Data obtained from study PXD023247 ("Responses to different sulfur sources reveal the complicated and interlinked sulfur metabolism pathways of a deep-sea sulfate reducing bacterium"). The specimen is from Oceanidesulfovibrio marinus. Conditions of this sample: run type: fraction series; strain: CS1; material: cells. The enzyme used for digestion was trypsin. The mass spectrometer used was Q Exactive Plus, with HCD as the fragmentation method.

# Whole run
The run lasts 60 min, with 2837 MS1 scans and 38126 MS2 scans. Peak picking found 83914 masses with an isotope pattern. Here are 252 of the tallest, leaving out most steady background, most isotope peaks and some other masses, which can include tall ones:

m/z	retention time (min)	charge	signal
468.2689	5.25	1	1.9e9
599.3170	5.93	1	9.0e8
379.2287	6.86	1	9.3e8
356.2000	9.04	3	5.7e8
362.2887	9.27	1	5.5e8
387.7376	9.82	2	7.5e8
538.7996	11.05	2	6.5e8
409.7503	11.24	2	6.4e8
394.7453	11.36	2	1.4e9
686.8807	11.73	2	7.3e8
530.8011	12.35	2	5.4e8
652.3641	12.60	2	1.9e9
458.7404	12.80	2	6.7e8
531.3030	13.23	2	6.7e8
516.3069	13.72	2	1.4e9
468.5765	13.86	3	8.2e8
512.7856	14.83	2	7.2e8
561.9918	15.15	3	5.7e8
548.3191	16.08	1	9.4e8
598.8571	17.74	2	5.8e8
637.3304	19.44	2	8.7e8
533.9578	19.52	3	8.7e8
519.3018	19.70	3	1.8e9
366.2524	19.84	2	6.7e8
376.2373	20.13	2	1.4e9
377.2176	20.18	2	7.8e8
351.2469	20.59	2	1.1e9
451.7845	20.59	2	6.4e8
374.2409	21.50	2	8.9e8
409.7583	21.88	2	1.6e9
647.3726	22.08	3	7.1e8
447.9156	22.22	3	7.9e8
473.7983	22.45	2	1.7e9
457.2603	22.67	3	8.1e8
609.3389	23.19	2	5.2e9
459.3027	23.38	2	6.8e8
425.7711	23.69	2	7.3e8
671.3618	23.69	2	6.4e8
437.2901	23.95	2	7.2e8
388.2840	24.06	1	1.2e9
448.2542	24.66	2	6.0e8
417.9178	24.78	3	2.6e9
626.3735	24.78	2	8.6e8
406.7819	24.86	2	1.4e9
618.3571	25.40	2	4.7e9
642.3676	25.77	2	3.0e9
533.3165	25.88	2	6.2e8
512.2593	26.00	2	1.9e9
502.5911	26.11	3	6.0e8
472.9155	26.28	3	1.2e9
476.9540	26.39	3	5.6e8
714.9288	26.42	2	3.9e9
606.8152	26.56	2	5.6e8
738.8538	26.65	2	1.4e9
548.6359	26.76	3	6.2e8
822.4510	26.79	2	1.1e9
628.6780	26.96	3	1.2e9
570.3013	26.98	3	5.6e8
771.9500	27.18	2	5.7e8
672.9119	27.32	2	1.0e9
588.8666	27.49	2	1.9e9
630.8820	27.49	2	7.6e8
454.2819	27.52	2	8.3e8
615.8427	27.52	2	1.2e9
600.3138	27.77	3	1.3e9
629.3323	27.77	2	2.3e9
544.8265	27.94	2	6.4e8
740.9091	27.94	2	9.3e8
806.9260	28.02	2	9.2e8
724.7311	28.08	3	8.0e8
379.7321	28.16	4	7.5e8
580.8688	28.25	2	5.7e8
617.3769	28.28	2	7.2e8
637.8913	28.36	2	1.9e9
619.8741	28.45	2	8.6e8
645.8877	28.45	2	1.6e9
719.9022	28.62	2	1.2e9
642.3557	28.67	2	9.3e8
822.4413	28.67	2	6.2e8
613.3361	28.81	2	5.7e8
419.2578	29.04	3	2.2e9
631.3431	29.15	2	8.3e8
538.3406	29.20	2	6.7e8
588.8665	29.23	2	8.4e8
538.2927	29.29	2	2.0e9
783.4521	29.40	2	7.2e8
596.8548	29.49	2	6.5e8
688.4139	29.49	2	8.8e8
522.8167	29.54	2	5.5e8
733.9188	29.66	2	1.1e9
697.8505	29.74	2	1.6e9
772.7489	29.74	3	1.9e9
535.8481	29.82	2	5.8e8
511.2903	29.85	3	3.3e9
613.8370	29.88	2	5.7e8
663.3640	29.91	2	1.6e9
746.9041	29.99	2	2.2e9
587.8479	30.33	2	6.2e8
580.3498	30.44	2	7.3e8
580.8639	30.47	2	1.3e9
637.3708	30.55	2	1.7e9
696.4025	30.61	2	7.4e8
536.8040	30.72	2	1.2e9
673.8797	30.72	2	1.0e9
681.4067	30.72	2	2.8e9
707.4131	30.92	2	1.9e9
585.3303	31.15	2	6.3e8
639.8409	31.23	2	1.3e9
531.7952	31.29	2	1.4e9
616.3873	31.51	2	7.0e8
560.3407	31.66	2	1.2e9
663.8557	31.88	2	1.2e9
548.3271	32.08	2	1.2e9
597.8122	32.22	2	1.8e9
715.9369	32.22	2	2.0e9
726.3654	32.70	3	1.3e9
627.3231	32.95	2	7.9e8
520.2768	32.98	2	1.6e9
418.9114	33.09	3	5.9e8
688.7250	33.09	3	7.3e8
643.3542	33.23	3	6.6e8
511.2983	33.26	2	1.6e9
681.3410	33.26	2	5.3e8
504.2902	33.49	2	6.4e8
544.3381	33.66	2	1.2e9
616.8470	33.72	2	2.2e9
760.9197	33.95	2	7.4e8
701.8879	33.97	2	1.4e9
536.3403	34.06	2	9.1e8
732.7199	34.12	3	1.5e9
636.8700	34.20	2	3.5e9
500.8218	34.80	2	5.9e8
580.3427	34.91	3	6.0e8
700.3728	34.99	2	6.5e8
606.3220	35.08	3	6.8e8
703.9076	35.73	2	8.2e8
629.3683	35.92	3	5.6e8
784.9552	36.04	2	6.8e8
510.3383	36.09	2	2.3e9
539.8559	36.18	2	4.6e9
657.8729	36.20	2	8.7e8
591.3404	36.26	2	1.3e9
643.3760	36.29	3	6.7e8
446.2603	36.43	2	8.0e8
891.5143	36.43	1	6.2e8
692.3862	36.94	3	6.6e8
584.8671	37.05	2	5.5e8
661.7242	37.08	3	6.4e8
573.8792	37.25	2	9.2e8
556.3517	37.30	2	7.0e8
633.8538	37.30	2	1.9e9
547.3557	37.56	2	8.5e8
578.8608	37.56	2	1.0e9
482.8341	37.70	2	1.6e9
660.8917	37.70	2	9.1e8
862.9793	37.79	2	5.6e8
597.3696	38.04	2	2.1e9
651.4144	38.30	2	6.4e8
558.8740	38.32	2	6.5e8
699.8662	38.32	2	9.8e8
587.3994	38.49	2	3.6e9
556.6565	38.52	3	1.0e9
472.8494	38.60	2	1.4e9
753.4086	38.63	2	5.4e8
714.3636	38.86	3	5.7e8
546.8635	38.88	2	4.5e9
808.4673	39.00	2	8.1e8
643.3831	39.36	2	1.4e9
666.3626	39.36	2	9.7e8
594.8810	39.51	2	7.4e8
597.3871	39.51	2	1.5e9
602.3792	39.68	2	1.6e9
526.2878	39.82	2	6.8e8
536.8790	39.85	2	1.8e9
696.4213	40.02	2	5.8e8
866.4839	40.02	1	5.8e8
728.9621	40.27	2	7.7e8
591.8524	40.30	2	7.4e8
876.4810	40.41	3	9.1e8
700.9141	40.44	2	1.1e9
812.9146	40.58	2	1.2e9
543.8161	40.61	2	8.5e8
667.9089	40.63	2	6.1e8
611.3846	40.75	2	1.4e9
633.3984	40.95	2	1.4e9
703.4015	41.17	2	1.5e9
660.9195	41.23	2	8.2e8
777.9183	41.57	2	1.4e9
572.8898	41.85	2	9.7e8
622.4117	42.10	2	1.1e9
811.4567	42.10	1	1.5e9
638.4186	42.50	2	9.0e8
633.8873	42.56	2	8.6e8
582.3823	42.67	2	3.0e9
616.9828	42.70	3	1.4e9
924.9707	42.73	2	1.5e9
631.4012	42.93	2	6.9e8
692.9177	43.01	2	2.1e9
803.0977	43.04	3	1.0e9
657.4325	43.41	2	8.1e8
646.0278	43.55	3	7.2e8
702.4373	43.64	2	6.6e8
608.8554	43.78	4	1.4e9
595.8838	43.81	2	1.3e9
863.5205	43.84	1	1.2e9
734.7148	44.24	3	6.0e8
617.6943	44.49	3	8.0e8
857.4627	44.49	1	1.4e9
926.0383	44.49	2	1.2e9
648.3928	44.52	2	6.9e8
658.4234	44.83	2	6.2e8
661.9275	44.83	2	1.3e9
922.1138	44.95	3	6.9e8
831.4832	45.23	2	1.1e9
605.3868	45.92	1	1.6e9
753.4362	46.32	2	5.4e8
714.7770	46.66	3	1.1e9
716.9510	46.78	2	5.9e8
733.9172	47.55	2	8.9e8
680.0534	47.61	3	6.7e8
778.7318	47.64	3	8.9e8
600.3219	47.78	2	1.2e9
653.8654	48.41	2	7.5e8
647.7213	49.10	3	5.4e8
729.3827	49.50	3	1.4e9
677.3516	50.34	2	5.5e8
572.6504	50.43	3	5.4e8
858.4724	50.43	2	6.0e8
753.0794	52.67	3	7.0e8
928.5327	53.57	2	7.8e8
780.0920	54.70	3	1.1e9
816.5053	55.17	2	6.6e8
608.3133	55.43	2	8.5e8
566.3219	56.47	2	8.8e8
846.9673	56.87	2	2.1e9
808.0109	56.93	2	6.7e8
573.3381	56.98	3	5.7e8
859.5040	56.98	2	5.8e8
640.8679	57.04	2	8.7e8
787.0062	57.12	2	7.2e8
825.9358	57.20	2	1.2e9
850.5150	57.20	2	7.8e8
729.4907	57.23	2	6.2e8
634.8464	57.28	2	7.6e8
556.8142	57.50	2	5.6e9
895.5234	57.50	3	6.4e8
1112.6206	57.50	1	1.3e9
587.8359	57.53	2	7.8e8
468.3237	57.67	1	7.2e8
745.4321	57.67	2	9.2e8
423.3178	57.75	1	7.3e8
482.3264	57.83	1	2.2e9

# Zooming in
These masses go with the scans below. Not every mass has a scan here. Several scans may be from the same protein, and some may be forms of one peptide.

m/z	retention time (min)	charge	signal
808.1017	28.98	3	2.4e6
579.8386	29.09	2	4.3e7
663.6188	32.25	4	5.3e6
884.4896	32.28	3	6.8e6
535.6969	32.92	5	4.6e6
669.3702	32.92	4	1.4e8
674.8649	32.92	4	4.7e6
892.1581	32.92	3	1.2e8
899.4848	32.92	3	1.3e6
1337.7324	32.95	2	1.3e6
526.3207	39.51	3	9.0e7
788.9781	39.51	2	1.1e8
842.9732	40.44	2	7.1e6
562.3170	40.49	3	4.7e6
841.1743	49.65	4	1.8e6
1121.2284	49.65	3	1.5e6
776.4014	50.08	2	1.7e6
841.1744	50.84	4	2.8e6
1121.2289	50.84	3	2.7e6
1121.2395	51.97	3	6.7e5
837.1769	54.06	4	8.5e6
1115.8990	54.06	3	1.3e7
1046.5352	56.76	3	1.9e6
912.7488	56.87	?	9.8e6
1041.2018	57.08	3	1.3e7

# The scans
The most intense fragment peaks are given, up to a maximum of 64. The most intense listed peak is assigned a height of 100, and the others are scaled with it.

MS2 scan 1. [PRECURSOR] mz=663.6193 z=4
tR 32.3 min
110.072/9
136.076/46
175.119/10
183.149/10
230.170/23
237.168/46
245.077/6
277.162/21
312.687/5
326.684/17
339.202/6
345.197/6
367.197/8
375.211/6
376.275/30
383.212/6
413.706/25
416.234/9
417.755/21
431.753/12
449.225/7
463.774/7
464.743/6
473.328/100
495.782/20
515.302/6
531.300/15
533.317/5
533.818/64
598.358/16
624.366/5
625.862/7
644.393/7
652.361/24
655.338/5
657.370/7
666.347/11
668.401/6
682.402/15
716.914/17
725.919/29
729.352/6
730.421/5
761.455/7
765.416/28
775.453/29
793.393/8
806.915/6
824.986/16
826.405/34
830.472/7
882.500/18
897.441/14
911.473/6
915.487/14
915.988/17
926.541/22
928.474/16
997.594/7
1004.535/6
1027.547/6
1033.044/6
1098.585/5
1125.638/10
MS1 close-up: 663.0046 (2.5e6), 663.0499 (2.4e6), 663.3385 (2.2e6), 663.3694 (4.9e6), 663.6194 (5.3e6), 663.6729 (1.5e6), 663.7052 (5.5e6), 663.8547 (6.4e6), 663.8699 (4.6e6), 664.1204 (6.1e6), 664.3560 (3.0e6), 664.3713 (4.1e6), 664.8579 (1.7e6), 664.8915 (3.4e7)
Top candidate: [+229.1629]-TTNYK[+229.1629]PSISVVDEDGNPK[+229.1629] - 0.99
Ion assignments:
m/z 473.328: y2
m/z 533.818: b5++
m/z 136.076: imm Y
m/z 237.168: y2++
m/z 376.275: y1
m/z 725.919: b9++
m/z 775.453: b10++
m/z 230.170: cleaved tag
m/z 882.500: b12++
m/z 716.914: b9-H2O++
m/z 824.986: b11++
m/z 682.402: b8++
m/z 644.393: y4
m/z 625.862: b7++
m/z 245.077: int DE
m/z 1004.535: b14++
m/z 1033.044: b15++

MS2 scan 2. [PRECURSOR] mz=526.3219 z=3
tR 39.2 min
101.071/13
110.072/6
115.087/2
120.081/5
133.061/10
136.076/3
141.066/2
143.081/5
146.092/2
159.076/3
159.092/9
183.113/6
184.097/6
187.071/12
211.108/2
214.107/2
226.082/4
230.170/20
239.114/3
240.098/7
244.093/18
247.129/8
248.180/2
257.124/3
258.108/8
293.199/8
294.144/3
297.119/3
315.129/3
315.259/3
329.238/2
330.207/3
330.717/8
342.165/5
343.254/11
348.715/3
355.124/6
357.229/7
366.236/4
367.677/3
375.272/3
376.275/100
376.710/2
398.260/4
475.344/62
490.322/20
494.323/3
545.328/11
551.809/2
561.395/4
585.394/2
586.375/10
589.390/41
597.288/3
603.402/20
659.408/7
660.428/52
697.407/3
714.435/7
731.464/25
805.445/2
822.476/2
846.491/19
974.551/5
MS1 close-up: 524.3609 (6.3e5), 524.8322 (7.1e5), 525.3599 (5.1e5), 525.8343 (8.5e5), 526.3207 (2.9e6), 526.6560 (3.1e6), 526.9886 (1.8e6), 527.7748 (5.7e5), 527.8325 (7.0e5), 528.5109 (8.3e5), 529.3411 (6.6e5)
Top candidate: [+229.1629]-LFVAADQQVK[+229.1629] - 0.99
Ion assignments:
m/z 376.275: y1
m/z 475.344: y2
m/z 660.428: b4
m/z 589.390: b3
m/z 731.464: b5
m/z 490.322: b2
m/z 603.402: y3
m/z 230.170: cleaved tag
m/z 846.491: b6
m/z 244.093: int DQ
m/z 101.071: imm Q
m/z 187.071: int AD
m/z 343.254: b1
m/z 586.375: y3-NH3
m/z 258.108: int AAD
m/z 714.435: y4-NH3
m/z 120.081: imm F
m/z 143.081: int AA
m/z 974.551: b7
m/z 366.236: y4++
m/z 561.395: a3
m/z 315.129: int ADQ
m/z 315.259: a1
m/z 257.124: int QQ
m/z 159.076: int AD-CO
m/z 115.087: int AA-CO
m/z 585.394: y3-H2O

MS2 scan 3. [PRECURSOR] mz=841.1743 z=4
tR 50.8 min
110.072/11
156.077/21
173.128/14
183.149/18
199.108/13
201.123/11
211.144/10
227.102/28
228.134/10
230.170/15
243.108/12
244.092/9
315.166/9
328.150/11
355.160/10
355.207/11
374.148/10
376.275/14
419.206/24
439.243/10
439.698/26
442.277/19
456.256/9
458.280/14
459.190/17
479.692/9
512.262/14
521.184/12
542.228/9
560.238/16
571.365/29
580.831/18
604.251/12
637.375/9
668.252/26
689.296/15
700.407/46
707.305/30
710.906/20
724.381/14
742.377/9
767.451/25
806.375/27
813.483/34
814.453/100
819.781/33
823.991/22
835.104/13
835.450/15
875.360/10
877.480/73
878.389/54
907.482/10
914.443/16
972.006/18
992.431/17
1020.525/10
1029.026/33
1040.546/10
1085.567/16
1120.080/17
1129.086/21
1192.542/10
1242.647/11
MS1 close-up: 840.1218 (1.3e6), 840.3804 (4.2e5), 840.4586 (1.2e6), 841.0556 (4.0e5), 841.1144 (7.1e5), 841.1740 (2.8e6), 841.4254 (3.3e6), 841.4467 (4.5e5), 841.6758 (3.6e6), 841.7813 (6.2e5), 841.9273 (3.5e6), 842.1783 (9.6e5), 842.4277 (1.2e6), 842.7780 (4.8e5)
Top candidate: [+229.1629]-DILENPETGEK[+229.1629]EENISLNPIFM[+15.9949]MSH - 0.90 / [+229.1629]-DILENPETGEK[+229.1629]EENISLNPIFMM[+15.9949]SH - 0.10
Ion assignments (first sequence):
m/z 814.453: b5
m/z 878.389: y7
m/z 700.407: b4
m/z 1029.026: b14++
m/z 571.365: b3
m/z 227.102: int PE
m/z 668.252: y5
m/z 439.698: y7++
m/z 1129.086: b16++
m/z 156.077: y1
m/z 183.149: int PI-CO
m/z 972.006: b13++
m/z 992.431: y8
m/z 1120.080: b16-H2O++
m/z 1085.567: b15++
m/z 230.170: cleaved tag
m/z 458.280: b2
m/z 173.128: int IS-CO
m/z 199.108: int PE-CO
m/z 604.251: y5-CH4SO
m/z 243.108: y2
m/z 521.184: y4
m/z 201.123: int IS
m/z 328.150: int PET
m/z 110.072: imm H
m/z 1242.647: b18++
m/z 1040.546: b7
m/z 1192.542: y10
m/z 907.482: b12++
m/z 228.134: int NI
m/z 211.144: int PI
m/z 374.148: y3
m/z 244.092: int EN
m/z 315.166: int NIS

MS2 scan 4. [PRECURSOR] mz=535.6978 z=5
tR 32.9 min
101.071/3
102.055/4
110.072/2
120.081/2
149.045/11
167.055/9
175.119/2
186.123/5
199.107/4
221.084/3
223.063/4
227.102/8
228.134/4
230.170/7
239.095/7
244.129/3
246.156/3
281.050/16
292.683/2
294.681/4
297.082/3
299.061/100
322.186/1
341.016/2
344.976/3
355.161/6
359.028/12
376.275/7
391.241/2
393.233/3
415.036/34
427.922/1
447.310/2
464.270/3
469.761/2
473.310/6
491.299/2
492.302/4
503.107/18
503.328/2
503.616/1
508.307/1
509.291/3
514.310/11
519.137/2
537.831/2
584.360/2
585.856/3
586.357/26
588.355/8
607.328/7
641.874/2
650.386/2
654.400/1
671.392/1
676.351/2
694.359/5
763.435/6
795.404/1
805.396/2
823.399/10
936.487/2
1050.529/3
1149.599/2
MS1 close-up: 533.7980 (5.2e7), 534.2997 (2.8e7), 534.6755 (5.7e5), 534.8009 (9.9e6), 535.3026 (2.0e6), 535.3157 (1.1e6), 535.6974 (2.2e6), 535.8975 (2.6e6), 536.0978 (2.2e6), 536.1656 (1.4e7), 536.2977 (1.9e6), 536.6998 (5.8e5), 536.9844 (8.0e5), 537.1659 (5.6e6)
Top candidate: [+229.1629]-YVDSEINVPEQPEK[+229.1629]PDK[+229.1629] - 0.99
Ion assignments:
m/z 586.357: y6++
m/z 823.399: b5
m/z 588.355: y3
m/z 607.328: b3
m/z 376.275: y1
m/z 230.170: cleaved tag
m/z 355.161: int PEQ
m/z 473.310: y4++
m/z 763.435: y9++
m/z 694.359: b4
m/z 294.681: y3++
m/z 492.302: b2
m/z 102.055: imm E
m/z 509.291: y9+++
m/z 393.233: b1
m/z 101.071: imm Q
m/z 1050.529: b7
m/z 246.156: y2++
m/z 641.874: y7-NH3++
m/z 391.241: y6+++
m/z 676.351: b4-H2O
m/z 584.360: int PEK[+229.1629]
m/z 491.299: y2
m/z 650.386: y7++
m/z 537.831: y5++
m/z 936.487: b6
m/z 1149.599: b8
m/z 805.396: b5-H2O
m/z 795.404: a5

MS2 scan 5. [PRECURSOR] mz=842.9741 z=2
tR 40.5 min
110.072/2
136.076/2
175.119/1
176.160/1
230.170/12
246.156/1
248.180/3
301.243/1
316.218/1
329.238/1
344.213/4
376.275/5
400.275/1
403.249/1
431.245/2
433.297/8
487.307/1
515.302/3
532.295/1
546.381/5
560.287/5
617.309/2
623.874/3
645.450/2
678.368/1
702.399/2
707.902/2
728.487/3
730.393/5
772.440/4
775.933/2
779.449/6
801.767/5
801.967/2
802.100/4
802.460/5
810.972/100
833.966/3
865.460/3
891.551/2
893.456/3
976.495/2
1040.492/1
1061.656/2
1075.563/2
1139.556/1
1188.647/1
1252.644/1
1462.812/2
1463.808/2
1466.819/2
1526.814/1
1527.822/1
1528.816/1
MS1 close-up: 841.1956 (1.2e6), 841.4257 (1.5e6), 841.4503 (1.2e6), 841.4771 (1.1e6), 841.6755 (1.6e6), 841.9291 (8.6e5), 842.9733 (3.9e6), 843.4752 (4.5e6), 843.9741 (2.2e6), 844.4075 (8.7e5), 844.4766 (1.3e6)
Top candidate: [+229.1629]-NSEGLYM[+15.9949]VLGK[+229.1629] - 0.99
Ion assignments:
m/z 810.972: prec-CH4SO++
m/z 230.170: cleaved tag
m/z 433.297: y2
m/z 376.275: y1
m/z 546.381: y3
m/z 560.287: b3
m/z 730.393: b5
m/z 344.213: b1
m/z 893.456: b6
m/z 865.460: a6
m/z 728.487: y5-CH4SO
m/z 833.966: prec-H2O++
m/z 645.450: y4
m/z 617.309: b4
m/z 891.551: y6-CH4SO
m/z 431.245: b2
m/z 1061.656: y8-CH4SO
m/z 136.076: imm Y
m/z 1075.563: b8-CH4SO
m/z 976.495: b7-CH4SO
m/z 702.399: a5
m/z 1188.647: b9-CH4SO
m/z 1252.644: b9
m/z 1139.556: b8
m/z 316.218: a1
m/z 403.249: a2
m/z 532.295: a3
m/z 1040.492: b7

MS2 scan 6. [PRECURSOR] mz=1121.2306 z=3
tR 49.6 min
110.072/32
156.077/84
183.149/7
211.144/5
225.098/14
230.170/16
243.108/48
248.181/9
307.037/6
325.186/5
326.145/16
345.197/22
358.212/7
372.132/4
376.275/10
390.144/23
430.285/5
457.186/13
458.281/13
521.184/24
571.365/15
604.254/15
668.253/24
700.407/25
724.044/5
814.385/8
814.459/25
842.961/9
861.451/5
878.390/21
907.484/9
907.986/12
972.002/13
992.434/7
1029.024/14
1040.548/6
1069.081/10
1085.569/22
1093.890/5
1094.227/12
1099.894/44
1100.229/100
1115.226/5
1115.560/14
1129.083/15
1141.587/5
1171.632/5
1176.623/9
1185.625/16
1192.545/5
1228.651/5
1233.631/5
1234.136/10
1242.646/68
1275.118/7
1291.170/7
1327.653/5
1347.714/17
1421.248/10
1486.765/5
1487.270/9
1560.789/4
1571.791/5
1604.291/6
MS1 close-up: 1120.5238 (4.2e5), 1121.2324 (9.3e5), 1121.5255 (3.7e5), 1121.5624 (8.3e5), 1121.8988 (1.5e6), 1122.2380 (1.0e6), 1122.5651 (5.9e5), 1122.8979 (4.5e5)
Same neutral mass as scan 3, at another charge. A modification may sit on another residue here, which would move the fragments between the two sites. Recurring here: scan 3's b18++, y1, y2, y4, y5, y7, y8 and y10.
Top candidate: [+229.1629]-DILENPETGEK[+229.1629]EENISLNPIFMM[+15.9949]SH - 0.98
Ion assignments:
m/z 1100.229: prec-CH4SO+++ M+1
m/z 156.077: y1
m/z 1242.646: b18++
m/z 243.108: y2
m/z 1099.894: prec-CH4SO+++
m/z 110.072: imm H
m/z 700.407: b4
m/z 668.253: y5
m/z 521.184: y4
m/z 390.144: y3
m/z 345.197: b1
m/z 1085.569: b15++
m/z 878.390: y7
m/z 1347.714: b20++
m/z 326.145: y3-CH4SO
m/z 1185.625: b17++
m/z 230.170: cleaved tag
m/z 604.254: y5-CH4SO
m/z 1129.083: b16++
m/z 571.365: b3
m/z 1029.024: b14++
m/z 225.098: y2-H2O
m/z 1115.560: prec-NH3+++
m/z 972.002: b13++
m/z 457.186: y4-CH4SO
m/z 458.281: b2
m/z 907.986: b12++ M+1
m/z 1234.136: b18-NH3++
m/z 1421.248: b21++
m/z 1176.623: b17-H2O++
m/z 907.484: b12++
m/z 842.961: b11++
m/z 1487.270: b22++ M+1
m/z 183.149: int PI-CO
m/z 358.212: int PIF
m/z 1291.170: b19++
m/z 992.434: y8
m/z 1040.548: b7
m/z 211.144: int PI
m/z 430.285: a2
m/z 1141.587: b8
m/z 1192.545: y10
m/z 1115.226: prec-H2O+++
m/z 1233.631: b18-H2O++
m/z 1486.765: b22++
m/z 1327.653: b10
m/z 325.186: int LNP
m/z 372.132: y3-H2O

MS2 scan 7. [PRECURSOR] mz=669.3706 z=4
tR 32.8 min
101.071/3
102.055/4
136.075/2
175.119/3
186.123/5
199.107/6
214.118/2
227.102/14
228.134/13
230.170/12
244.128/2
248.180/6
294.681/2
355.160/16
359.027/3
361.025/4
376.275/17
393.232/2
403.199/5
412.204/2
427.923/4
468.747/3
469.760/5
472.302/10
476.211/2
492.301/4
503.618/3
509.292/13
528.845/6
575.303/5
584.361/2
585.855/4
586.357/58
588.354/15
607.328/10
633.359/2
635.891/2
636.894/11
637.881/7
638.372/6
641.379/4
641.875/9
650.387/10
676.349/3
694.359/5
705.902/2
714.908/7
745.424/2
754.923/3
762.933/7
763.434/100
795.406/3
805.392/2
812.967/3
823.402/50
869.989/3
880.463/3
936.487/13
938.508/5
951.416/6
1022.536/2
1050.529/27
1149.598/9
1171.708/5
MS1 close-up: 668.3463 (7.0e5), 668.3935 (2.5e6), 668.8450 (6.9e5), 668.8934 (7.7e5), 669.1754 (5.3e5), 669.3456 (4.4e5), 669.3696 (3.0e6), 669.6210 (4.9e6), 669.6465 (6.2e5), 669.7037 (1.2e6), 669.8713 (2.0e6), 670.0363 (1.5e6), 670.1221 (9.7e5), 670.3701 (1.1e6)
The same neutral mass as scan 4, in a different charge state and at about the same time. Recurring here: that scan's b8, y1, y3, y3++, y6++, y7++, y9++ and y9+++.
Top candidate: [+229.1629]-YVDSEINVPEQPEK[+229.1629]PDK[+229.1629] - 0.99
Ion assignments:
m/z 763.434: y9++
m/z 586.357: y6++
m/z 823.402: b5
m/z 1050.529: b7
m/z 376.275: y1
m/z 355.160: int PEQ
m/z 588.354: y3
m/z 227.102: int PE
m/z 936.487: b6
m/z 509.292: y9+++
m/z 228.134: int IN
m/z 230.170: cleaved tag
m/z 607.328: b3
m/z 650.387: y7++
m/z 641.875: y7-NH3++
m/z 1149.598: b8
m/z 714.908: y8++
m/z 199.107: int PE-CO
m/z 694.359: b4
m/z 1171.708: y6
m/z 186.123: int NV-CO
m/z 938.508: int PEQPEK[+229.1629]
m/z 102.055: imm E
m/z 641.379: y7-H2O++
m/z 492.301: b2
m/z 869.989: y11++
m/z 795.406: a5
m/z 101.071: imm Q
m/z 812.967: y10++
m/z 676.349: b4-H2O
m/z 754.923: y9-NH3++
m/z 584.361: int PEK[+229.1629]
m/z 393.232: b1
m/z 214.118: int NV
m/z 705.902: y8-H2O++
m/z 1022.536: a7
m/z 136.075: imm Y
m/z 805.392: b5-H2O
m/z 294.681: y3++

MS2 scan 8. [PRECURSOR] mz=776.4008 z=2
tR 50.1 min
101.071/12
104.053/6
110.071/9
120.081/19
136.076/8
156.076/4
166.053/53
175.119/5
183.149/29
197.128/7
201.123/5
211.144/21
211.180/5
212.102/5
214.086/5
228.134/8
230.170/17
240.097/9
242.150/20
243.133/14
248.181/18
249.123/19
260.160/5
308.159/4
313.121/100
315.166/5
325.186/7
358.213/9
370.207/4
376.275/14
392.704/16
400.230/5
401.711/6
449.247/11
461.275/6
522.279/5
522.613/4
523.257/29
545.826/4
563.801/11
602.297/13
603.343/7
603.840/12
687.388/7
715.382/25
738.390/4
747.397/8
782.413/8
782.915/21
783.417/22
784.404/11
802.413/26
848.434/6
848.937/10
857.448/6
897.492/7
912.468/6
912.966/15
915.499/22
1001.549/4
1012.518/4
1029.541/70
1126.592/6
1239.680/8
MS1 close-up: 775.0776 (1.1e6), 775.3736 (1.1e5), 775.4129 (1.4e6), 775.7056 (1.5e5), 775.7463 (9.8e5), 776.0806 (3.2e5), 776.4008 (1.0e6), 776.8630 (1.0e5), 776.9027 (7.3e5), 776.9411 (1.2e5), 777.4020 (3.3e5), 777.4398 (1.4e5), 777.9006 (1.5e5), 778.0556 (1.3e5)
Top candidate: [+229.1629]-EENISLNPIFM[+15.9949] - 0.99
Ion assignments:
m/z 313.121: y2
m/z 1029.541: b7
m/z 166.053: y1
m/z 523.257: y4
m/z 183.149: int PI-CO
m/z 802.413: b5
m/z 715.382: b4
m/z 915.499: b6
m/z 211.144: int PI
m/z 249.123: y2-CH4SO
m/z 120.081: imm F
m/z 230.170: cleaved tag
m/z 602.297: b3
m/z 784.404: b5-H2O
m/z 358.213: int PIF
m/z 228.134: int NI
m/z 1239.680: b9
m/z 325.186: int LNP
m/z 687.388: a4
m/z 897.492: b6-H2O
m/z 1126.592: b8
m/z 104.053: imm M
m/z 315.166: int NIS
m/z 201.123: int IS
m/z 212.102: int NP
m/z 1001.549: a7
m/z 1012.518: b7-NH3

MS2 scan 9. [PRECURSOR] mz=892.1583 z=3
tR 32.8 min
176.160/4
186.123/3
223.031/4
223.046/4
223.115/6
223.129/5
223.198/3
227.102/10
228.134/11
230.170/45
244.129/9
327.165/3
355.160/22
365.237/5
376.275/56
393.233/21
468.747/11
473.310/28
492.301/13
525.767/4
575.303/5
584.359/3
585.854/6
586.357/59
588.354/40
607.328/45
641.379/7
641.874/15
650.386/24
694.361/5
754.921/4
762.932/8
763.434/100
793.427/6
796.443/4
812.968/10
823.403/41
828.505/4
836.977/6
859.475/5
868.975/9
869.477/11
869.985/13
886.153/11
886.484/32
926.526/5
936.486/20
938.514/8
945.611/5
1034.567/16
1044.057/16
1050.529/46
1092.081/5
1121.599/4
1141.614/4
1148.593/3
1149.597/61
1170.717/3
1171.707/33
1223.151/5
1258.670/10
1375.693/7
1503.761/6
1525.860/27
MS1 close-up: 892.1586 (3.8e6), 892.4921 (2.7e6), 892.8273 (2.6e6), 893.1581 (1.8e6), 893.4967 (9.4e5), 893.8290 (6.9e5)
Same neutral mass as scan 7, at another charge and at about the same time. Recurring here: scan 7's y1, y3, y6, y6++, y7++, y9++, y10++ and y11++.
Top candidate: [+229.1629]-YVDSEINVPEQPEK[+229.1629]PDK[+229.1629] - 0.99
Ion assignments:
m/z 763.434: y9++
m/z 1149.597: b8
m/z 586.357: y6++
m/z 376.275: y1
m/z 1050.529: b7
m/z 607.328: b3
m/z 230.170: cleaved tag
m/z 823.403: b5
m/z 588.354: y3
m/z 1171.707: y6
m/z 886.484: prec-NH3+++
m/z 473.310: y4++
m/z 1525.860: y9
m/z 650.386: y7++
m/z 355.160: int PEQ
m/z 393.233: b1
m/z 936.486: b6
m/z 1034.567: y14++
m/z 1044.057: b14++
m/z 641.874: y7-NH3++
m/z 492.301: b2
m/z 869.985: y11++
m/z 228.134: int IN
m/z 886.153: prec-H2O+++
m/z 227.102: int PE
m/z 812.968: y10++
m/z 938.514: int PEQPEK[+229.1629]
m/z 641.379: y7-H2O++
m/z 1375.693: b10
m/z 1503.761: b11
m/z 945.611: y4
m/z 365.237: a1
m/z 926.526: y12++
m/z 694.361: b4
m/z 1092.081: y15++
m/z 1121.599: a8
m/z 1141.614: y16++
m/z 754.921: y9-NH3++
m/z 796.443: int PEK[+229.1629]PD
m/z 584.359: int PEK[+229.1629]

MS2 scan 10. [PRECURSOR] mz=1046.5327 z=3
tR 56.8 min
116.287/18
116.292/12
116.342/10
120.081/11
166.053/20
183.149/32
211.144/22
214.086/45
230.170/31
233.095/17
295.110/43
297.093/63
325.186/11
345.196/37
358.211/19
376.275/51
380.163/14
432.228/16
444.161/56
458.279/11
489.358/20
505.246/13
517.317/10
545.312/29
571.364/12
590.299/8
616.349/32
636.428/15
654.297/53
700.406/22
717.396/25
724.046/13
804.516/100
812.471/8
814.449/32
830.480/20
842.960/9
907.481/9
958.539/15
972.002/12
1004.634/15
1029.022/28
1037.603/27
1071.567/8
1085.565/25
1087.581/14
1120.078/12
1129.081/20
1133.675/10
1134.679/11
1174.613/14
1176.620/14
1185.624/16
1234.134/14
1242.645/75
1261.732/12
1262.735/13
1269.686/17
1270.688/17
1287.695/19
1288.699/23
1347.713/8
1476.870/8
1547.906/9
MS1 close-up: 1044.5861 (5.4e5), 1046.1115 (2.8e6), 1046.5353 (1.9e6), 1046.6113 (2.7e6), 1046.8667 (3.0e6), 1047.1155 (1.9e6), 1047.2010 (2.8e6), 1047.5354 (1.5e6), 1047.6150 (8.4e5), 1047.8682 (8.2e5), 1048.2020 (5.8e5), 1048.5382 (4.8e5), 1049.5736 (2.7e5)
Relative to scan 3, this peptide measures about 224.09 Da lighter. Shared peaks include that scan's b4, b5, b12++, b13++, b14++, b15++, b16++ and b18++. Moved by the same mass: that scan's y4 to 297.093 (y2 here), y5 to 444.161 (y3 here), y7 to 654.297 (y5 here).
Top candidate: [+229.1629]-DILENPETGEK[+229.1629]EENISLNPIFMM[+15.9949] - 0.95
Ion assignments:
m/z 1242.645: b18++
m/z 297.093: y2
m/z 444.161: y3
m/z 654.297: y5
m/z 345.196: b1
m/z 616.349: int EK[+229.1629]E
m/z 814.449: b5
m/z 230.170: cleaved tag
m/z 1029.022: b14++
m/z 1085.565: b15++
m/z 700.406: b4
m/z 1129.081: b16++
m/z 166.053: y1
m/z 358.211: int PIF
m/z 233.095: y2-CH4SO
m/z 1185.624: b17++
m/z 1176.620: b17-H2O++
m/z 380.163: y3-CH4SO
m/z 1234.134: b18-NH3++
m/z 972.002: b13++
m/z 1120.078: b16-H2O++
m/z 571.364: b3
m/z 120.081: imm F
m/z 325.186: int LNP
m/z 458.279: b2
m/z 842.960: b11++
m/z 907.481: b12++
m/z 590.299: y5-CH4SO
m/z 1347.713: b20++

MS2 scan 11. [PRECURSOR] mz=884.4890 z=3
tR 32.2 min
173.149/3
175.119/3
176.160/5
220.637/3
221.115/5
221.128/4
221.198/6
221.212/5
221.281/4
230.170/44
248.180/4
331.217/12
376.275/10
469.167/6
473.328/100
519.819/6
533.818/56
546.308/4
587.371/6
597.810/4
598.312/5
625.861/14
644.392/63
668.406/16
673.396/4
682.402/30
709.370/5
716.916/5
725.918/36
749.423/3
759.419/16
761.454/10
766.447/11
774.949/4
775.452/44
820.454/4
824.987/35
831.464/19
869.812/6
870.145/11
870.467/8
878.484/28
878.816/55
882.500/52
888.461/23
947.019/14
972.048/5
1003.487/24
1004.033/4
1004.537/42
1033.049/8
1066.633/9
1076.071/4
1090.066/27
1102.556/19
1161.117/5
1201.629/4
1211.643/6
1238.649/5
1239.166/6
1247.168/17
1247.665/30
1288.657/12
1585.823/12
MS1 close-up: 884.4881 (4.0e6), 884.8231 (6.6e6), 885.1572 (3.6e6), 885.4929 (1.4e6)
Same neutral mass as scan 1, in a different charge state and at about the same time. Recurring here: that scan's b10++, b11++, b12++, b14++, b15++, y1, y2 and y4.
Top candidate: [+229.1629]-TTNYK[+229.1629]PSISVVDEDGNPK[+229.1629] - 0.99
Ion assignments:
m/z 473.328: y2
m/z 644.392: y4
m/z 533.818: b5++
m/z 878.816: prec-NH3+++
m/z 882.500: b12++
m/z 230.170: cleaved tag
m/z 775.452: b10++
m/z 1004.537: b14++
m/z 725.918: b9++
m/z 824.987: b11++
m/z 682.402: b8++
m/z 878.484: prec-H2O+++
m/z 1090.066: b16++
m/z 1003.487: y7
m/z 888.461: y6
m/z 1102.556: y8
m/z 759.419: y5
m/z 947.019: b13++
m/z 625.861: b7++
m/z 331.217: b1
m/z 1288.657: y10
m/z 1585.823: y13
m/z 766.447: b10-H2O++
m/z 376.275: y1
m/z 1066.633: b5
m/z 1033.049: b15++
m/z 587.371: y3
m/z 716.916: b9-H2O++
m/z 709.370: b4
m/z 972.048: y14++
m/z 1161.117: y17++
m/z 1201.629: y9
m/z 546.308: b3
m/z 673.396: b8-H2O++

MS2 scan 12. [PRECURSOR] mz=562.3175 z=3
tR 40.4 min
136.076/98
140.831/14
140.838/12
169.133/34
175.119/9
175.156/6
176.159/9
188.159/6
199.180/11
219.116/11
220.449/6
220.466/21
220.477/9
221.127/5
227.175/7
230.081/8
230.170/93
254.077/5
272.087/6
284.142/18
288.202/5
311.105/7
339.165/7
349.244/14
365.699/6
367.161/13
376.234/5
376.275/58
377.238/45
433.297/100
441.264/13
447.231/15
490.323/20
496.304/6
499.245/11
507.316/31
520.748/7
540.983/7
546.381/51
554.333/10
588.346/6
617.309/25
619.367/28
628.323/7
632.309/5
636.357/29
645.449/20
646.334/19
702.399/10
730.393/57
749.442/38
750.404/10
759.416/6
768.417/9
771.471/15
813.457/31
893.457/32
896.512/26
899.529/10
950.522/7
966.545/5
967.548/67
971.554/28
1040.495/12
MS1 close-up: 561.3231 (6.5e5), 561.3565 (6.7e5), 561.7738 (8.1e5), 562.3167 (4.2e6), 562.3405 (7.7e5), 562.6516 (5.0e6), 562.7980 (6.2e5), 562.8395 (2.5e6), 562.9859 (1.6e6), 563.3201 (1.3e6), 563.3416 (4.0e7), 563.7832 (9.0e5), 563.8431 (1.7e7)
The same neutral mass as scan 5, in a different charge state and at about the same time. Recurring here: scan 5's b4, b5, b6, b7, y1, y2, y3 and y4.
Top candidate: [+229.1629]-NSEGLYM[+15.9949]VLGK[+229.1629] - 0.99
Ion assignments:
m/z 433.297: y2
m/z 136.076: imm Y
m/z 230.170: cleaved tag
m/z 376.275: y1
m/z 730.393: b5
m/z 546.381: y3
m/z 893.457: b6
m/z 617.309: b4
m/z 645.449: y4
m/z 1040.495: b7
m/z 702.399: a5
m/z 540.983: prec-CH4SO+++

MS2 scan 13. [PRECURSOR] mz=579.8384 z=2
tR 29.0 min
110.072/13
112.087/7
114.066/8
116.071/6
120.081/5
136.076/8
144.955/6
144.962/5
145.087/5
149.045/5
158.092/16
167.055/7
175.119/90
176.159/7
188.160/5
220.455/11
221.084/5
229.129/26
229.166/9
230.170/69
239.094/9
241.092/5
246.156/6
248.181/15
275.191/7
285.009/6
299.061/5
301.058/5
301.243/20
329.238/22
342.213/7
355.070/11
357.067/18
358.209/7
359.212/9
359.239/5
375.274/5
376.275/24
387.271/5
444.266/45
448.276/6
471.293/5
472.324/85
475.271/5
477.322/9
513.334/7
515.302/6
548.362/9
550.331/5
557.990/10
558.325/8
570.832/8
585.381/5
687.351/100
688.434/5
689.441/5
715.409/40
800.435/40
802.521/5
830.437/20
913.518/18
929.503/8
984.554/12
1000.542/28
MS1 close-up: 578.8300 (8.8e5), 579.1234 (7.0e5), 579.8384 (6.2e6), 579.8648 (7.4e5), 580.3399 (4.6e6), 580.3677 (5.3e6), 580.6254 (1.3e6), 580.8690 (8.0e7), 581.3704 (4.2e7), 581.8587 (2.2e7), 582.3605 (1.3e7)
Top candidate: [+229.1629]-VN[+0.9840]AGDIIAR - 0.99
Ion assignments:
m/z 687.351: b5
m/z 175.119: y1
m/z 472.324: y4
m/z 230.170: cleaved tag
m/z 444.266: b2
m/z 800.435: b6
m/z 715.409: y7
m/z 229.129: y2-NH3
m/z 329.238: b1
m/z 830.437: y8
m/z 301.243: a1
m/z 913.518: b7
m/z 158.092: y1-NH3
m/z 984.554: b8
m/z 570.832: prec-H2O++
m/z 358.209: y7++
m/z 342.213: y3-NH3
m/z 112.087: imm R-NH3
m/z 515.302: b3
m/z 246.156: y2
m/z 359.239: y3

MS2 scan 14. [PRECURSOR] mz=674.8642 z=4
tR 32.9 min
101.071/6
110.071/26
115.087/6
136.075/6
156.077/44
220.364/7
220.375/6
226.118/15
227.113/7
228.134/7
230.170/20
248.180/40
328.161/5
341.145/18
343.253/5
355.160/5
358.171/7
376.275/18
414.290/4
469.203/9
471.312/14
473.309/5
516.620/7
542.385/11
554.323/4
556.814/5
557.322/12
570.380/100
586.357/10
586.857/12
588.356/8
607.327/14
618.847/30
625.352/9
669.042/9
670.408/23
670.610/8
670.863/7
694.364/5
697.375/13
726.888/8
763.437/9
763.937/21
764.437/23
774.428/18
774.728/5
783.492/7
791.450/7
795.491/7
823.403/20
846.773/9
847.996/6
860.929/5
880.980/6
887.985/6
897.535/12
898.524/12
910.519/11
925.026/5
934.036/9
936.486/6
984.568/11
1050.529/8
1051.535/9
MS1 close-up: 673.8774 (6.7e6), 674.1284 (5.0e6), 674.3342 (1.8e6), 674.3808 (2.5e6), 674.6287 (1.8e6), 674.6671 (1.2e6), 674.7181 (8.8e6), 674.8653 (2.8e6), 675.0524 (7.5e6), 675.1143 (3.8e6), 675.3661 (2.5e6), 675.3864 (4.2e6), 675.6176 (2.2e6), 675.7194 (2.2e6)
Compared with scan 7, this peptide measures about 21.97 Da heavier. Recurring here: that scan's b3, b4, b5, b6, b7, y1, y3 and y6++. Moved by the same mass, divided by the ion's charge: that scan's y9++ to 774.428, y9+++ to 516.620, y11++ to 880.980.
Top candidate: [+229.1629]-YVDSEINVPEQPEK[+229.1629]PDK[+229.1629], carrying a sodium ion in place of a proton (+21.982 Da) at an undetermined site - 0.90
Ion assignments:
m/z 823.403: b5
m/z 230.170: cleaved tag
m/z 376.275: y1
m/z 774.428: y9++
m/z 607.327: b3
m/z 697.375: y14+++
m/z 586.857: y6++ M+1
m/z 586.357: y6++
m/z 1051.535: b7 M+1
m/z 625.352: y12+++
m/z 588.356: y3
m/z 1050.529: b7
m/z 670.610: prec-NH3++++
m/z 670.863: prec-NH3++++ M+1
m/z 516.620: y9+++
m/z 880.980: y11++
m/z 101.071: imm Q
m/z 136.075: imm Y
m/z 936.486: b6
m/z 694.364: b4
m/z 473.309: y4++

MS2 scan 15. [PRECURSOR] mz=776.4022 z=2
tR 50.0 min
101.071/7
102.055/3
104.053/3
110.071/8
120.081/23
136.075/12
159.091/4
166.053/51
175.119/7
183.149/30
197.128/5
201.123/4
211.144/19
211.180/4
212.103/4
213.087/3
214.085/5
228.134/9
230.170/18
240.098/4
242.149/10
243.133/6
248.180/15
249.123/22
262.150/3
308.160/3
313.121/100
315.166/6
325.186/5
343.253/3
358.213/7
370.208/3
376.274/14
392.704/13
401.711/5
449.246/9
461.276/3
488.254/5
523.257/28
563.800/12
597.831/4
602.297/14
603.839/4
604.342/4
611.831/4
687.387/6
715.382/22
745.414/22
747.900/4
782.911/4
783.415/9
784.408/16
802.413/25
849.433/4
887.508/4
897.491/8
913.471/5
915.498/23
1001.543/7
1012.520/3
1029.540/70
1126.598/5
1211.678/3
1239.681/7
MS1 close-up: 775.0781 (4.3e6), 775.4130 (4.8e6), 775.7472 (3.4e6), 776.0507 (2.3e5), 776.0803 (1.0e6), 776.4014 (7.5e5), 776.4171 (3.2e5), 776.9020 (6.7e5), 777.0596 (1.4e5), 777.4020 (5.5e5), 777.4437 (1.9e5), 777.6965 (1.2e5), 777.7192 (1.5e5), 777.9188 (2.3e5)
The same precursor as scan 8 and at about the same time. The peaks in common include scan 8's b5, b6, b7, b8, b9, y1, y2 and y4.
Top candidate: [+229.1629]-EENISLNPIFM[+15.9949] - 0.99
Ion assignments:
m/z 313.121: y2
m/z 1029.540: b7
m/z 166.053: y1
m/z 183.149: int PI-CO
m/z 523.257: y4
m/z 802.413: b5
m/z 915.498: b6
m/z 120.081: imm F
m/z 715.382: b4
m/z 249.123: y2-CH4SO
m/z 211.144: int PI
m/z 230.170: cleaved tag
m/z 784.408: b5-H2O
m/z 602.297: b3
m/z 228.134: int NI
m/z 897.491: b6-H2O
m/z 358.213: int PIF
m/z 1239.681: b9
m/z 1001.543: a7
m/z 687.387: a4
m/z 315.166: int NIS
m/z 488.254: b2
m/z 325.186: int LNP
m/z 1126.598: b8
m/z 887.508: a6
m/z 201.123: int IS
m/z 212.103: int NP
m/z 104.053: imm M
m/z 1012.520: b7-NH3
m/z 102.055: imm E
m/z 1211.678: a9

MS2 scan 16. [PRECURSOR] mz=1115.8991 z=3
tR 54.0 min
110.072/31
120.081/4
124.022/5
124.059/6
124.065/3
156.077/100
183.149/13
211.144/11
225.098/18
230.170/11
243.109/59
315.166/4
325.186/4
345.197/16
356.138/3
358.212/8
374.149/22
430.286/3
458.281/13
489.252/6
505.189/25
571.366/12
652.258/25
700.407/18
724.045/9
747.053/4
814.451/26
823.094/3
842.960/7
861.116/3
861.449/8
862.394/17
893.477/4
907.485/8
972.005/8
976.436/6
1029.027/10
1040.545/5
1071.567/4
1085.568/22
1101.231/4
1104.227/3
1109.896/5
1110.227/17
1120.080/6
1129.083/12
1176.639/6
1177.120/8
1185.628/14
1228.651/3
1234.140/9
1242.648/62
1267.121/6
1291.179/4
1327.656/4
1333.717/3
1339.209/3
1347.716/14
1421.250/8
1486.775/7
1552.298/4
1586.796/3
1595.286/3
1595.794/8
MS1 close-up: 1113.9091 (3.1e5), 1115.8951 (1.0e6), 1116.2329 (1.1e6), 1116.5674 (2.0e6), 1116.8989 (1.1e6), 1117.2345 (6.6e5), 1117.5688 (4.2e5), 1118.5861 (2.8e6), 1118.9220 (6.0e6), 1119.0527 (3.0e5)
Relative to scan 3, the neutral mass is about 15.99 Da lighter. Recurring here: that scan's b13++, b14++, b15++, b16++, b18++, y1, y2 and y3. Moved by the same mass: that scan's y4 to 505.189, y5 to 652.258, y7 to 862.394, y8 to 976.436.
Top candidate: [+229.1629]-DILENPETGEK[+229.1629]EENISLNPIFMMSH - 0.99
Ion assignments:
m/z 156.077: y1
m/z 1242.648: b18++
m/z 243.109: y2
m/z 110.072: imm H
m/z 814.451: b5
m/z 652.258: y5
m/z 505.189: y4
m/z 374.149: y3
m/z 1085.568: b15++
m/z 225.098: y2-H2O
m/z 700.407: b4
m/z 1110.227: prec-NH3+++
m/z 862.394: y7
m/z 345.197: b1
m/z 1185.628: b17++
m/z 1347.716: b20++
m/z 183.149: int PI-CO
m/z 458.281: b2
m/z 571.366: b3
m/z 1129.083: b16++
m/z 211.144: int PI
m/z 230.170: cleaved tag
m/z 1029.027: b14++
m/z 1234.140: b18-NH3++
m/z 1177.120: b17-NH3++
m/z 972.005: b13++
m/z 358.212: int PIF
m/z 1421.250: b21++
m/z 907.485: b12++
m/z 1595.794: b24++
m/z 842.960: b11++
m/z 1486.775: b22++
m/z 1120.080: b16-H2O++
m/z 489.252: int PIFM
m/z 976.436: y8
m/z 1109.896: prec-H2O+++
m/z 1040.545: b7
m/z 1291.179: b19++
m/z 325.186: int LNP
m/z 120.081: imm F
m/z 1327.656: b10
m/z 1552.298: b23++
m/z 315.166: int NIS
m/z 430.286: a2
m/z 356.138: y3-H2O
m/z 1586.796: b24-H2O++
m/z 1339.209: b20-NH3++

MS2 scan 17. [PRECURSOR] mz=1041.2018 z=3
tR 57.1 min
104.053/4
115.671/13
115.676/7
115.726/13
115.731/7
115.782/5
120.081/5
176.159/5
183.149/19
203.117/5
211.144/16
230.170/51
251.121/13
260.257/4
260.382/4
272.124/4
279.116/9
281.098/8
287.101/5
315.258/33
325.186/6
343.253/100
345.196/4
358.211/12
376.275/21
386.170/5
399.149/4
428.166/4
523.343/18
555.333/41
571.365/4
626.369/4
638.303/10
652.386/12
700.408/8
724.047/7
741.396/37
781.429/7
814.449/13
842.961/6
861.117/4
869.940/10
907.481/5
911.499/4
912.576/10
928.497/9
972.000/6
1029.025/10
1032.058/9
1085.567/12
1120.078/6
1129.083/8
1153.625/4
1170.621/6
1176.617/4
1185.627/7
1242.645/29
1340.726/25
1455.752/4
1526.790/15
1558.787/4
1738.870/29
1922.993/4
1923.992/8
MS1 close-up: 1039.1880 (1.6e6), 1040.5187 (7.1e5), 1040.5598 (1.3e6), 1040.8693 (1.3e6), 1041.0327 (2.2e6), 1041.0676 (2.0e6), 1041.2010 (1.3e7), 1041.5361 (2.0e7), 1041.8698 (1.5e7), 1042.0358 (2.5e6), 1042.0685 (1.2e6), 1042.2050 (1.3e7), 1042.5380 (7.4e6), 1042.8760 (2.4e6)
Against scan 10, the neutral mass is about 15.99 Da lighter. Recurring here: scan 10's b11++, b12++, b13++, b14++, b15++, b16++, b17++ and b18++. Moved by the same mass: that scan's y2 to 281.098, y3 to 428.166, y5 to 638.303.
Top candidate: [+229.1629]-DILENPETGEK[+229.1629]EENISLNPIFMM - 0.99
Ion assignments:
m/z 230.170: cleaved tag
m/z 1242.645: b18++
m/z 814.449: b5
m/z 358.211: int PIF
m/z 1085.567: b15++
m/z 1029.025: b14++
m/z 638.303: y5
m/z 1129.083: b16++
m/z 281.098: y2
m/z 700.408: b4
m/z 1185.627: b17++
m/z 325.186: int LNP
m/z 842.961: b11++
m/z 1120.078: b16-H2O++
m/z 972.000: b13++
m/z 120.081: imm F
m/z 907.481: b12++
m/z 428.166: y3
m/z 1176.617: b17-H2O++
m/z 571.365: b3
m/z 345.196: b1
m/z 104.053: imm M
m/z 911.499: b6

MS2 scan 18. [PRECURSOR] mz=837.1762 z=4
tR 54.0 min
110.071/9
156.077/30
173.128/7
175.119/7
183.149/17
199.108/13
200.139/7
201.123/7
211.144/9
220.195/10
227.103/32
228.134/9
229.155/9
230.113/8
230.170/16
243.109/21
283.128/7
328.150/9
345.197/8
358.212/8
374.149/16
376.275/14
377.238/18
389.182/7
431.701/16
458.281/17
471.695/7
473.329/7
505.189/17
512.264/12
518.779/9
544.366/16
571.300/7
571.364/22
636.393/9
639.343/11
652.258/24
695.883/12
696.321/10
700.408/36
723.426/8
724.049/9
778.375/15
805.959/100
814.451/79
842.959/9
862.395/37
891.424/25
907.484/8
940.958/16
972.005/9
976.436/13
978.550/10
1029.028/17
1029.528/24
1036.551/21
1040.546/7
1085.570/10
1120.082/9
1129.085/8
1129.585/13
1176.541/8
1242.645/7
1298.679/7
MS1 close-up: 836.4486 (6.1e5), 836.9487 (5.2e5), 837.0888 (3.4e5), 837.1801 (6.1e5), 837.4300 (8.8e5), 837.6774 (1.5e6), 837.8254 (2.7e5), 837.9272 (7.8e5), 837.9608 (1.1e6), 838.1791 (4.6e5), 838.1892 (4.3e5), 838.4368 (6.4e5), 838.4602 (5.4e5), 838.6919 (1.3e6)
Same neutral mass as scan 16, in a different charge state and at about the same time. Recurring here: that scan's b18++, y1, y2, y3, y4, y5, y7 and y8.
Top candidate: [+229.1629]-DILENPETGEK[+229.1629]EENISLNPIFMMSH - 0.99
Ion assignments:
m/z 814.451: b5
m/z 862.395: y7
m/z 700.408: b4
m/z 227.103: int PE
m/z 156.077: y1
m/z 652.258: y5
m/z 1029.528: b14++ M+1
m/z 571.364: b3
m/z 243.109: y2
m/z 183.149: int PI-CO
m/z 458.281: b2
m/z 1029.028: b14++
m/z 505.189: y4
m/z 230.170: cleaved tag
m/z 374.149: y3
m/z 431.701: y7++
m/z 976.436: y8
m/z 199.108: int PE-CO
m/z 1129.585: b16++ M+1
m/z 1085.570: b15++
m/z 211.144: int PI
m/z 972.005: b13++
m/z 228.134: int NI
m/z 328.150: int PET
m/z 842.959: b11++
m/z 110.071: imm H
m/z 1120.082: b16-H2O++
m/z 358.212: int PIF
m/z 1129.085: b16++
m/z 907.484: b12++
m/z 345.197: b1
m/z 1242.645: b18++
m/z 1040.546: b7
m/z 201.123: int IS
m/z 200.139: int NI-CO
m/z 173.128: int IS-CO

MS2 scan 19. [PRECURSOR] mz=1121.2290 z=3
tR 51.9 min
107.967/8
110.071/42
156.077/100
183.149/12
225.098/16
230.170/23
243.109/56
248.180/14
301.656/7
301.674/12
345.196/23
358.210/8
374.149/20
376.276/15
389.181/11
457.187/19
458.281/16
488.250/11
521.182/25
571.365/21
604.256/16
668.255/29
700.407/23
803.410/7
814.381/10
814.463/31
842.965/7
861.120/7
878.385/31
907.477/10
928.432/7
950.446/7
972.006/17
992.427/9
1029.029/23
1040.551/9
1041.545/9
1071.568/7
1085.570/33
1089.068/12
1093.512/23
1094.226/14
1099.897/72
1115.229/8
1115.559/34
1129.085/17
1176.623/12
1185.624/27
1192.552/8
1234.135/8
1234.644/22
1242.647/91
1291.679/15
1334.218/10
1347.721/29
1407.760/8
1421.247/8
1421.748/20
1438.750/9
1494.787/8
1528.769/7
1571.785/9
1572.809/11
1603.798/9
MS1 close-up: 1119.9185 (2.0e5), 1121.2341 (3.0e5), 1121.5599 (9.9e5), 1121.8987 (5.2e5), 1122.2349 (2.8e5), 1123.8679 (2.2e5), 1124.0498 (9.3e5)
The same neutral mass as scan 3, at another charge. Recurring here: scan 3's y1, y2, y3, y4, y5, y7, y8 and y10.
Top candidate: [+229.1629]-DILENPETGEK[+229.1629]EENISLNPIFM[+15.9949]MSH - 0.95
Ion assignments:
m/z 156.077: y1
m/z 1242.647: b18++
m/z 1099.897: prec-CH4SO+++
m/z 243.109: y2
m/z 110.071: imm H
m/z 1115.559: prec-NH3+++
m/z 1085.570: b15++
m/z 878.385: y7
m/z 814.463: b5
m/z 1347.721: b20++
m/z 668.255: y5
m/z 1185.624: b17++
m/z 521.182: y4
m/z 1029.029: b14++
m/z 700.407: b4
m/z 230.170: cleaved tag
m/z 345.196: b1
m/z 571.365: b3
m/z 1421.748: b21++ M+1
m/z 374.149: y3
m/z 457.187: y4-CH4SO
m/z 1129.085: b16++
m/z 972.006: b13++
m/z 604.256: y5-CH4SO
m/z 225.098: y2-H2O
m/z 458.281: b2
m/z 1176.623: b17-H2O++
m/z 907.477: b12++
m/z 992.427: y8
m/z 1041.545: b7 M+1
m/z 1040.551: b7
m/z 1603.798: b24++
m/z 1494.787: b22++
m/z 1421.247: b21++
m/z 358.210: int PIF
m/z 1192.552: y10
m/z 1234.135: b18-NH3++
m/z 1115.229: prec-H2O+++
m/z 842.965: b11++
m/z 928.432: y8-CH4SO

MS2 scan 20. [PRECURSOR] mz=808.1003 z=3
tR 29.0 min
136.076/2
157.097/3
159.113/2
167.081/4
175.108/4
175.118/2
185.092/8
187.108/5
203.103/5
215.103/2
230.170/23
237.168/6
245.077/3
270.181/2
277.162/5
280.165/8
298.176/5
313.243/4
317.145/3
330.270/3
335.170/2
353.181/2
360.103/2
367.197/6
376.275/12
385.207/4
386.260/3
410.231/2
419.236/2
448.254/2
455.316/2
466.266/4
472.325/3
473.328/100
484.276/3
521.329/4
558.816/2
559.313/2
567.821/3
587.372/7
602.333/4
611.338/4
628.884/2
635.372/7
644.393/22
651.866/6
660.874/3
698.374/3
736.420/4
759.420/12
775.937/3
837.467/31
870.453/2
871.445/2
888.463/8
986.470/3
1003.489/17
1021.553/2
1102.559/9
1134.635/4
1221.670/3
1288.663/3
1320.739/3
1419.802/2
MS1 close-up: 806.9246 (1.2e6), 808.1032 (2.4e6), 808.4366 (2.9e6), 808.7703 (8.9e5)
Compared with scan 11, the neutral mass is about 229.17 Da lighter. The peaks in common include scan 11's y2, y3, y4, y5, y6, y7, y8 and y10. Shifted by that mass, divided by the ion's charge: that scan's b3 to 317.145, b5 to 837.467, b5++ to 419.236, b8++ to 567.821, b9++ to 611.338.
Top candidate: TTNYK[+229.1629]PSISVVDEDGNPK[+229.1629] - 0.99
Ion assignments:
m/z 473.328: y2
m/z 837.467: b5
m/z 230.170: cleaved tag
m/z 644.393: y4
m/z 1003.489: y7
m/z 376.275: y1
m/z 759.420: y5
m/z 1102.559: y8
m/z 280.165: int PSI-H2O
m/z 888.463: y6
m/z 185.092: b2-H2O
m/z 635.372: int NYK[+229.1629]
m/z 587.372: y3
m/z 237.168: y2++
m/z 651.866: b10-H2O++
m/z 203.103: b2
m/z 187.108: int SV
m/z 298.176: int PSI
m/z 602.333: b9-H2O++
m/z 175.108: a2
m/z 1134.635: b8
m/z 385.207: int PSIS
m/z 521.329: int YK[+229.1629]
m/z 611.338: b9++
m/z 736.420: int TNYK[+229.1629]
m/z 660.874: b10++
m/z 567.821: b8++
m/z 1320.739: b10
m/z 245.077: int DE
m/z 1221.670: b9
m/z 1288.663: y10
m/z 484.276: int PSISV
m/z 317.145: b3
m/z 986.470: y7-NH3
m/z 870.453: y6-H2O
m/z 1021.553: b7
m/z 419.236: b5++
m/z 159.113: int SV-CO
m/z 215.103: int VD
m/z 559.313: b8-NH3++
m/z 558.816: b8-H2O++
m/z 455.316: y2-H2O
m/z 1419.802: b11
m/z 360.103: int DED
m/z 410.231: b5-H2O++
m/z 136.076: imm Y

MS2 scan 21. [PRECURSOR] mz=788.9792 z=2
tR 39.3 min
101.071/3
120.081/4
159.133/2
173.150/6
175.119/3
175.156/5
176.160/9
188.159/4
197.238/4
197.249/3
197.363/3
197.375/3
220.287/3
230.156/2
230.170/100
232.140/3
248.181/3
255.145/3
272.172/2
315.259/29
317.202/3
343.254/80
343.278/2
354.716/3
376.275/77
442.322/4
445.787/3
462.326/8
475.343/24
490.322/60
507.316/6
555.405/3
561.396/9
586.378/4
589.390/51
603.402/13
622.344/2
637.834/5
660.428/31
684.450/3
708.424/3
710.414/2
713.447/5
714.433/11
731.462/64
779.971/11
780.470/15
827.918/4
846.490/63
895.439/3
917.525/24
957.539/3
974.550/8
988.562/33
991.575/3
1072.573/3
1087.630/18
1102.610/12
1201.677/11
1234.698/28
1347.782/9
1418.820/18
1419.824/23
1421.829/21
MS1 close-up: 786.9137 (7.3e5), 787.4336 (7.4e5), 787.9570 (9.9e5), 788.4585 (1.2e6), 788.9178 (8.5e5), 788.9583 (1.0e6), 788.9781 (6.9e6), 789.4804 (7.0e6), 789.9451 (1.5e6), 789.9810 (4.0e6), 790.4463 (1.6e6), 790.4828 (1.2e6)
Same neutral mass as scan 2, in a different charge state and at about the same time. Shared peaks include scan 2's b3, b4, b5, b6, b7, y1, y2 and y3.
Top candidate: [+229.1629]-LFVAADQQVK[+229.1629] - 0.99
Ion assignments:
m/z 230.170: cleaved tag
m/z 343.254: b1
m/z 376.275: y1
m/z 731.462: b5
m/z 846.490: b6
m/z 490.322: b2
m/z 589.390: b3
m/z 988.562: y7
m/z 660.428: b4
m/z 315.259: a1
m/z 1234.698: y9
m/z 475.343: y2
m/z 917.525: y6
m/z 1087.630: y8
m/z 780.470: prec-NH3++
m/z 603.402: y3
m/z 1102.610: b8
m/z 1201.677: b9
m/z 714.433: y4-NH3
m/z 779.971: prec-H2O++
m/z 561.396: a3
m/z 974.550: b7
m/z 462.326: a2
m/z 713.447: y4-H2O
m/z 120.081: imm F
m/z 586.378: y3-NH3
m/z 101.071: imm Q
Likely also present: [+229.1629]-LVLETGDDMK[+229.1629]/2 at m/z 789.94, with b2 442.322, y2 507.316, b3 555.405, y3 622.344, b4 684.450, y6 895.439, b7 957.539, b8 1072.573

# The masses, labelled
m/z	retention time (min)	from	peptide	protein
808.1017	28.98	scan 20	TTNYK[+229.1629]PSISVVDEDGNPK[+229.1629]	rpoC
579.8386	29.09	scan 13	[+229.1629]-VN[+0.9840]AGDIIAR	rpoC
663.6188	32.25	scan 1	[+229.1629]-TTNYK[+229.1629]PSISVVDEDGNPK[+229.1629]	rpoC
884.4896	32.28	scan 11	[+229.1629]-TTNYK[+229.1629]PSISVVDEDGNPK[+229.1629]	rpoC
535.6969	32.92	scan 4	[+229.1629]-YVDSEINVPEQPEK[+229.1629]PDK[+229.1629]	rpoC
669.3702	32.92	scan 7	[+229.1629]-YVDSEINVPEQPEK[+229.1629]PDK[+229.1629]	rpoC
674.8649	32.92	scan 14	[+229.1629]-YVDSEINVPEQPEK[+229.1629]PDK[+229.1629], carrying a sodium ion in place of a proton (+21.982 Da) at an undetermined site	rpoC
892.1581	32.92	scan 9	[+229.1629]-YVDSEINVPEQPEK[+229.1629]PDK[+229.1629]	rpoC
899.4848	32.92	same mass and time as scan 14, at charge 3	[+229.1629]-YVDSEINVPEQPEK[+229.1629]PDK[+229.1629] with a sodium ion in place of a proton (+21.982 Da); the site is not settled	rpoC
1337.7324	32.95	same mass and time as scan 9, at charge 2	[+229.1629]-YVDSEINVPEQPEK[+229.1629]PDK[+229.1629]	rpoC
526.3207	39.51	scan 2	[+229.1629]-LFVAADQQVK[+229.1629]	rpoC
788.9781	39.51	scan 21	[+229.1629]-LFVAADQQVK[+229.1629]	rpoC
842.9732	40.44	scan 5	[+229.1629]-NSEGLYM[+15.9949]VLGK[+229.1629]	rpoC
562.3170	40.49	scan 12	[+229.1629]-NSEGLYM[+15.9949]VLGK[+229.1629]	rpoC
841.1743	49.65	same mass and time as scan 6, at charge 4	[+229.1629]-DILENPETGEK[+229.1629]EENISLNPIFMM[+15.9949]SH	rpoC
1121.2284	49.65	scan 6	[+229.1629]-DILENPETGEK[+229.1629]EENISLNPIFMM[+15.9949]SH	rpoC
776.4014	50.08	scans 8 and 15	[+229.1629]-EENISLNPIFM[+15.9949]	rpoC
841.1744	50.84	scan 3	[+229.1629]-DILENPETGEK[+229.1629]EENISLNPIFM[+15.9949]MSH (site uncertain)	rpoC
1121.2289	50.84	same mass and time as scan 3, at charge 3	[+229.1629]-DILENPETGEK[+229.1629]EENISLNPIFM[+15.9949]MSH (site uncertain)	rpoC
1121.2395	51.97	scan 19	[+229.1629]-DILENPETGEK[+229.1629]EENISLNPIFM[+15.9949]MSH	rpoC
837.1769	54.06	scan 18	[+229.1629]-DILENPETGEK[+229.1629]EENISLNPIFMMSH	rpoC
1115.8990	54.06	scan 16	[+229.1629]-DILENPETGEK[+229.1629]EENISLNPIFMMSH	rpoC
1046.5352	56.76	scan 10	[+229.1629]-DILENPETGEK[+229.1629]EENISLNPIFMM[+15.9949]	rpoC
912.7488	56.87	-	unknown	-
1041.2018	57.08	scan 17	[+229.1629]-DILENPETGEK[+229.1629]EENISLNPIFMM	rpoC

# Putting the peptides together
- Scans 1, 2, 3, 4, 5, 6, 7, 8, 9, 10, 11, 12, 13, 14, 15, 16, 17, 18, 19, 20 and 21: 8 peptides of DNA-directed RNA polymerase subunit beta' (rpoC, A0A6P1ZI03). These scans cover residues 697-721, 962-972, 997-1006, 1060-1077, 1104-1112 and 1354-1370 of its 1384 residues.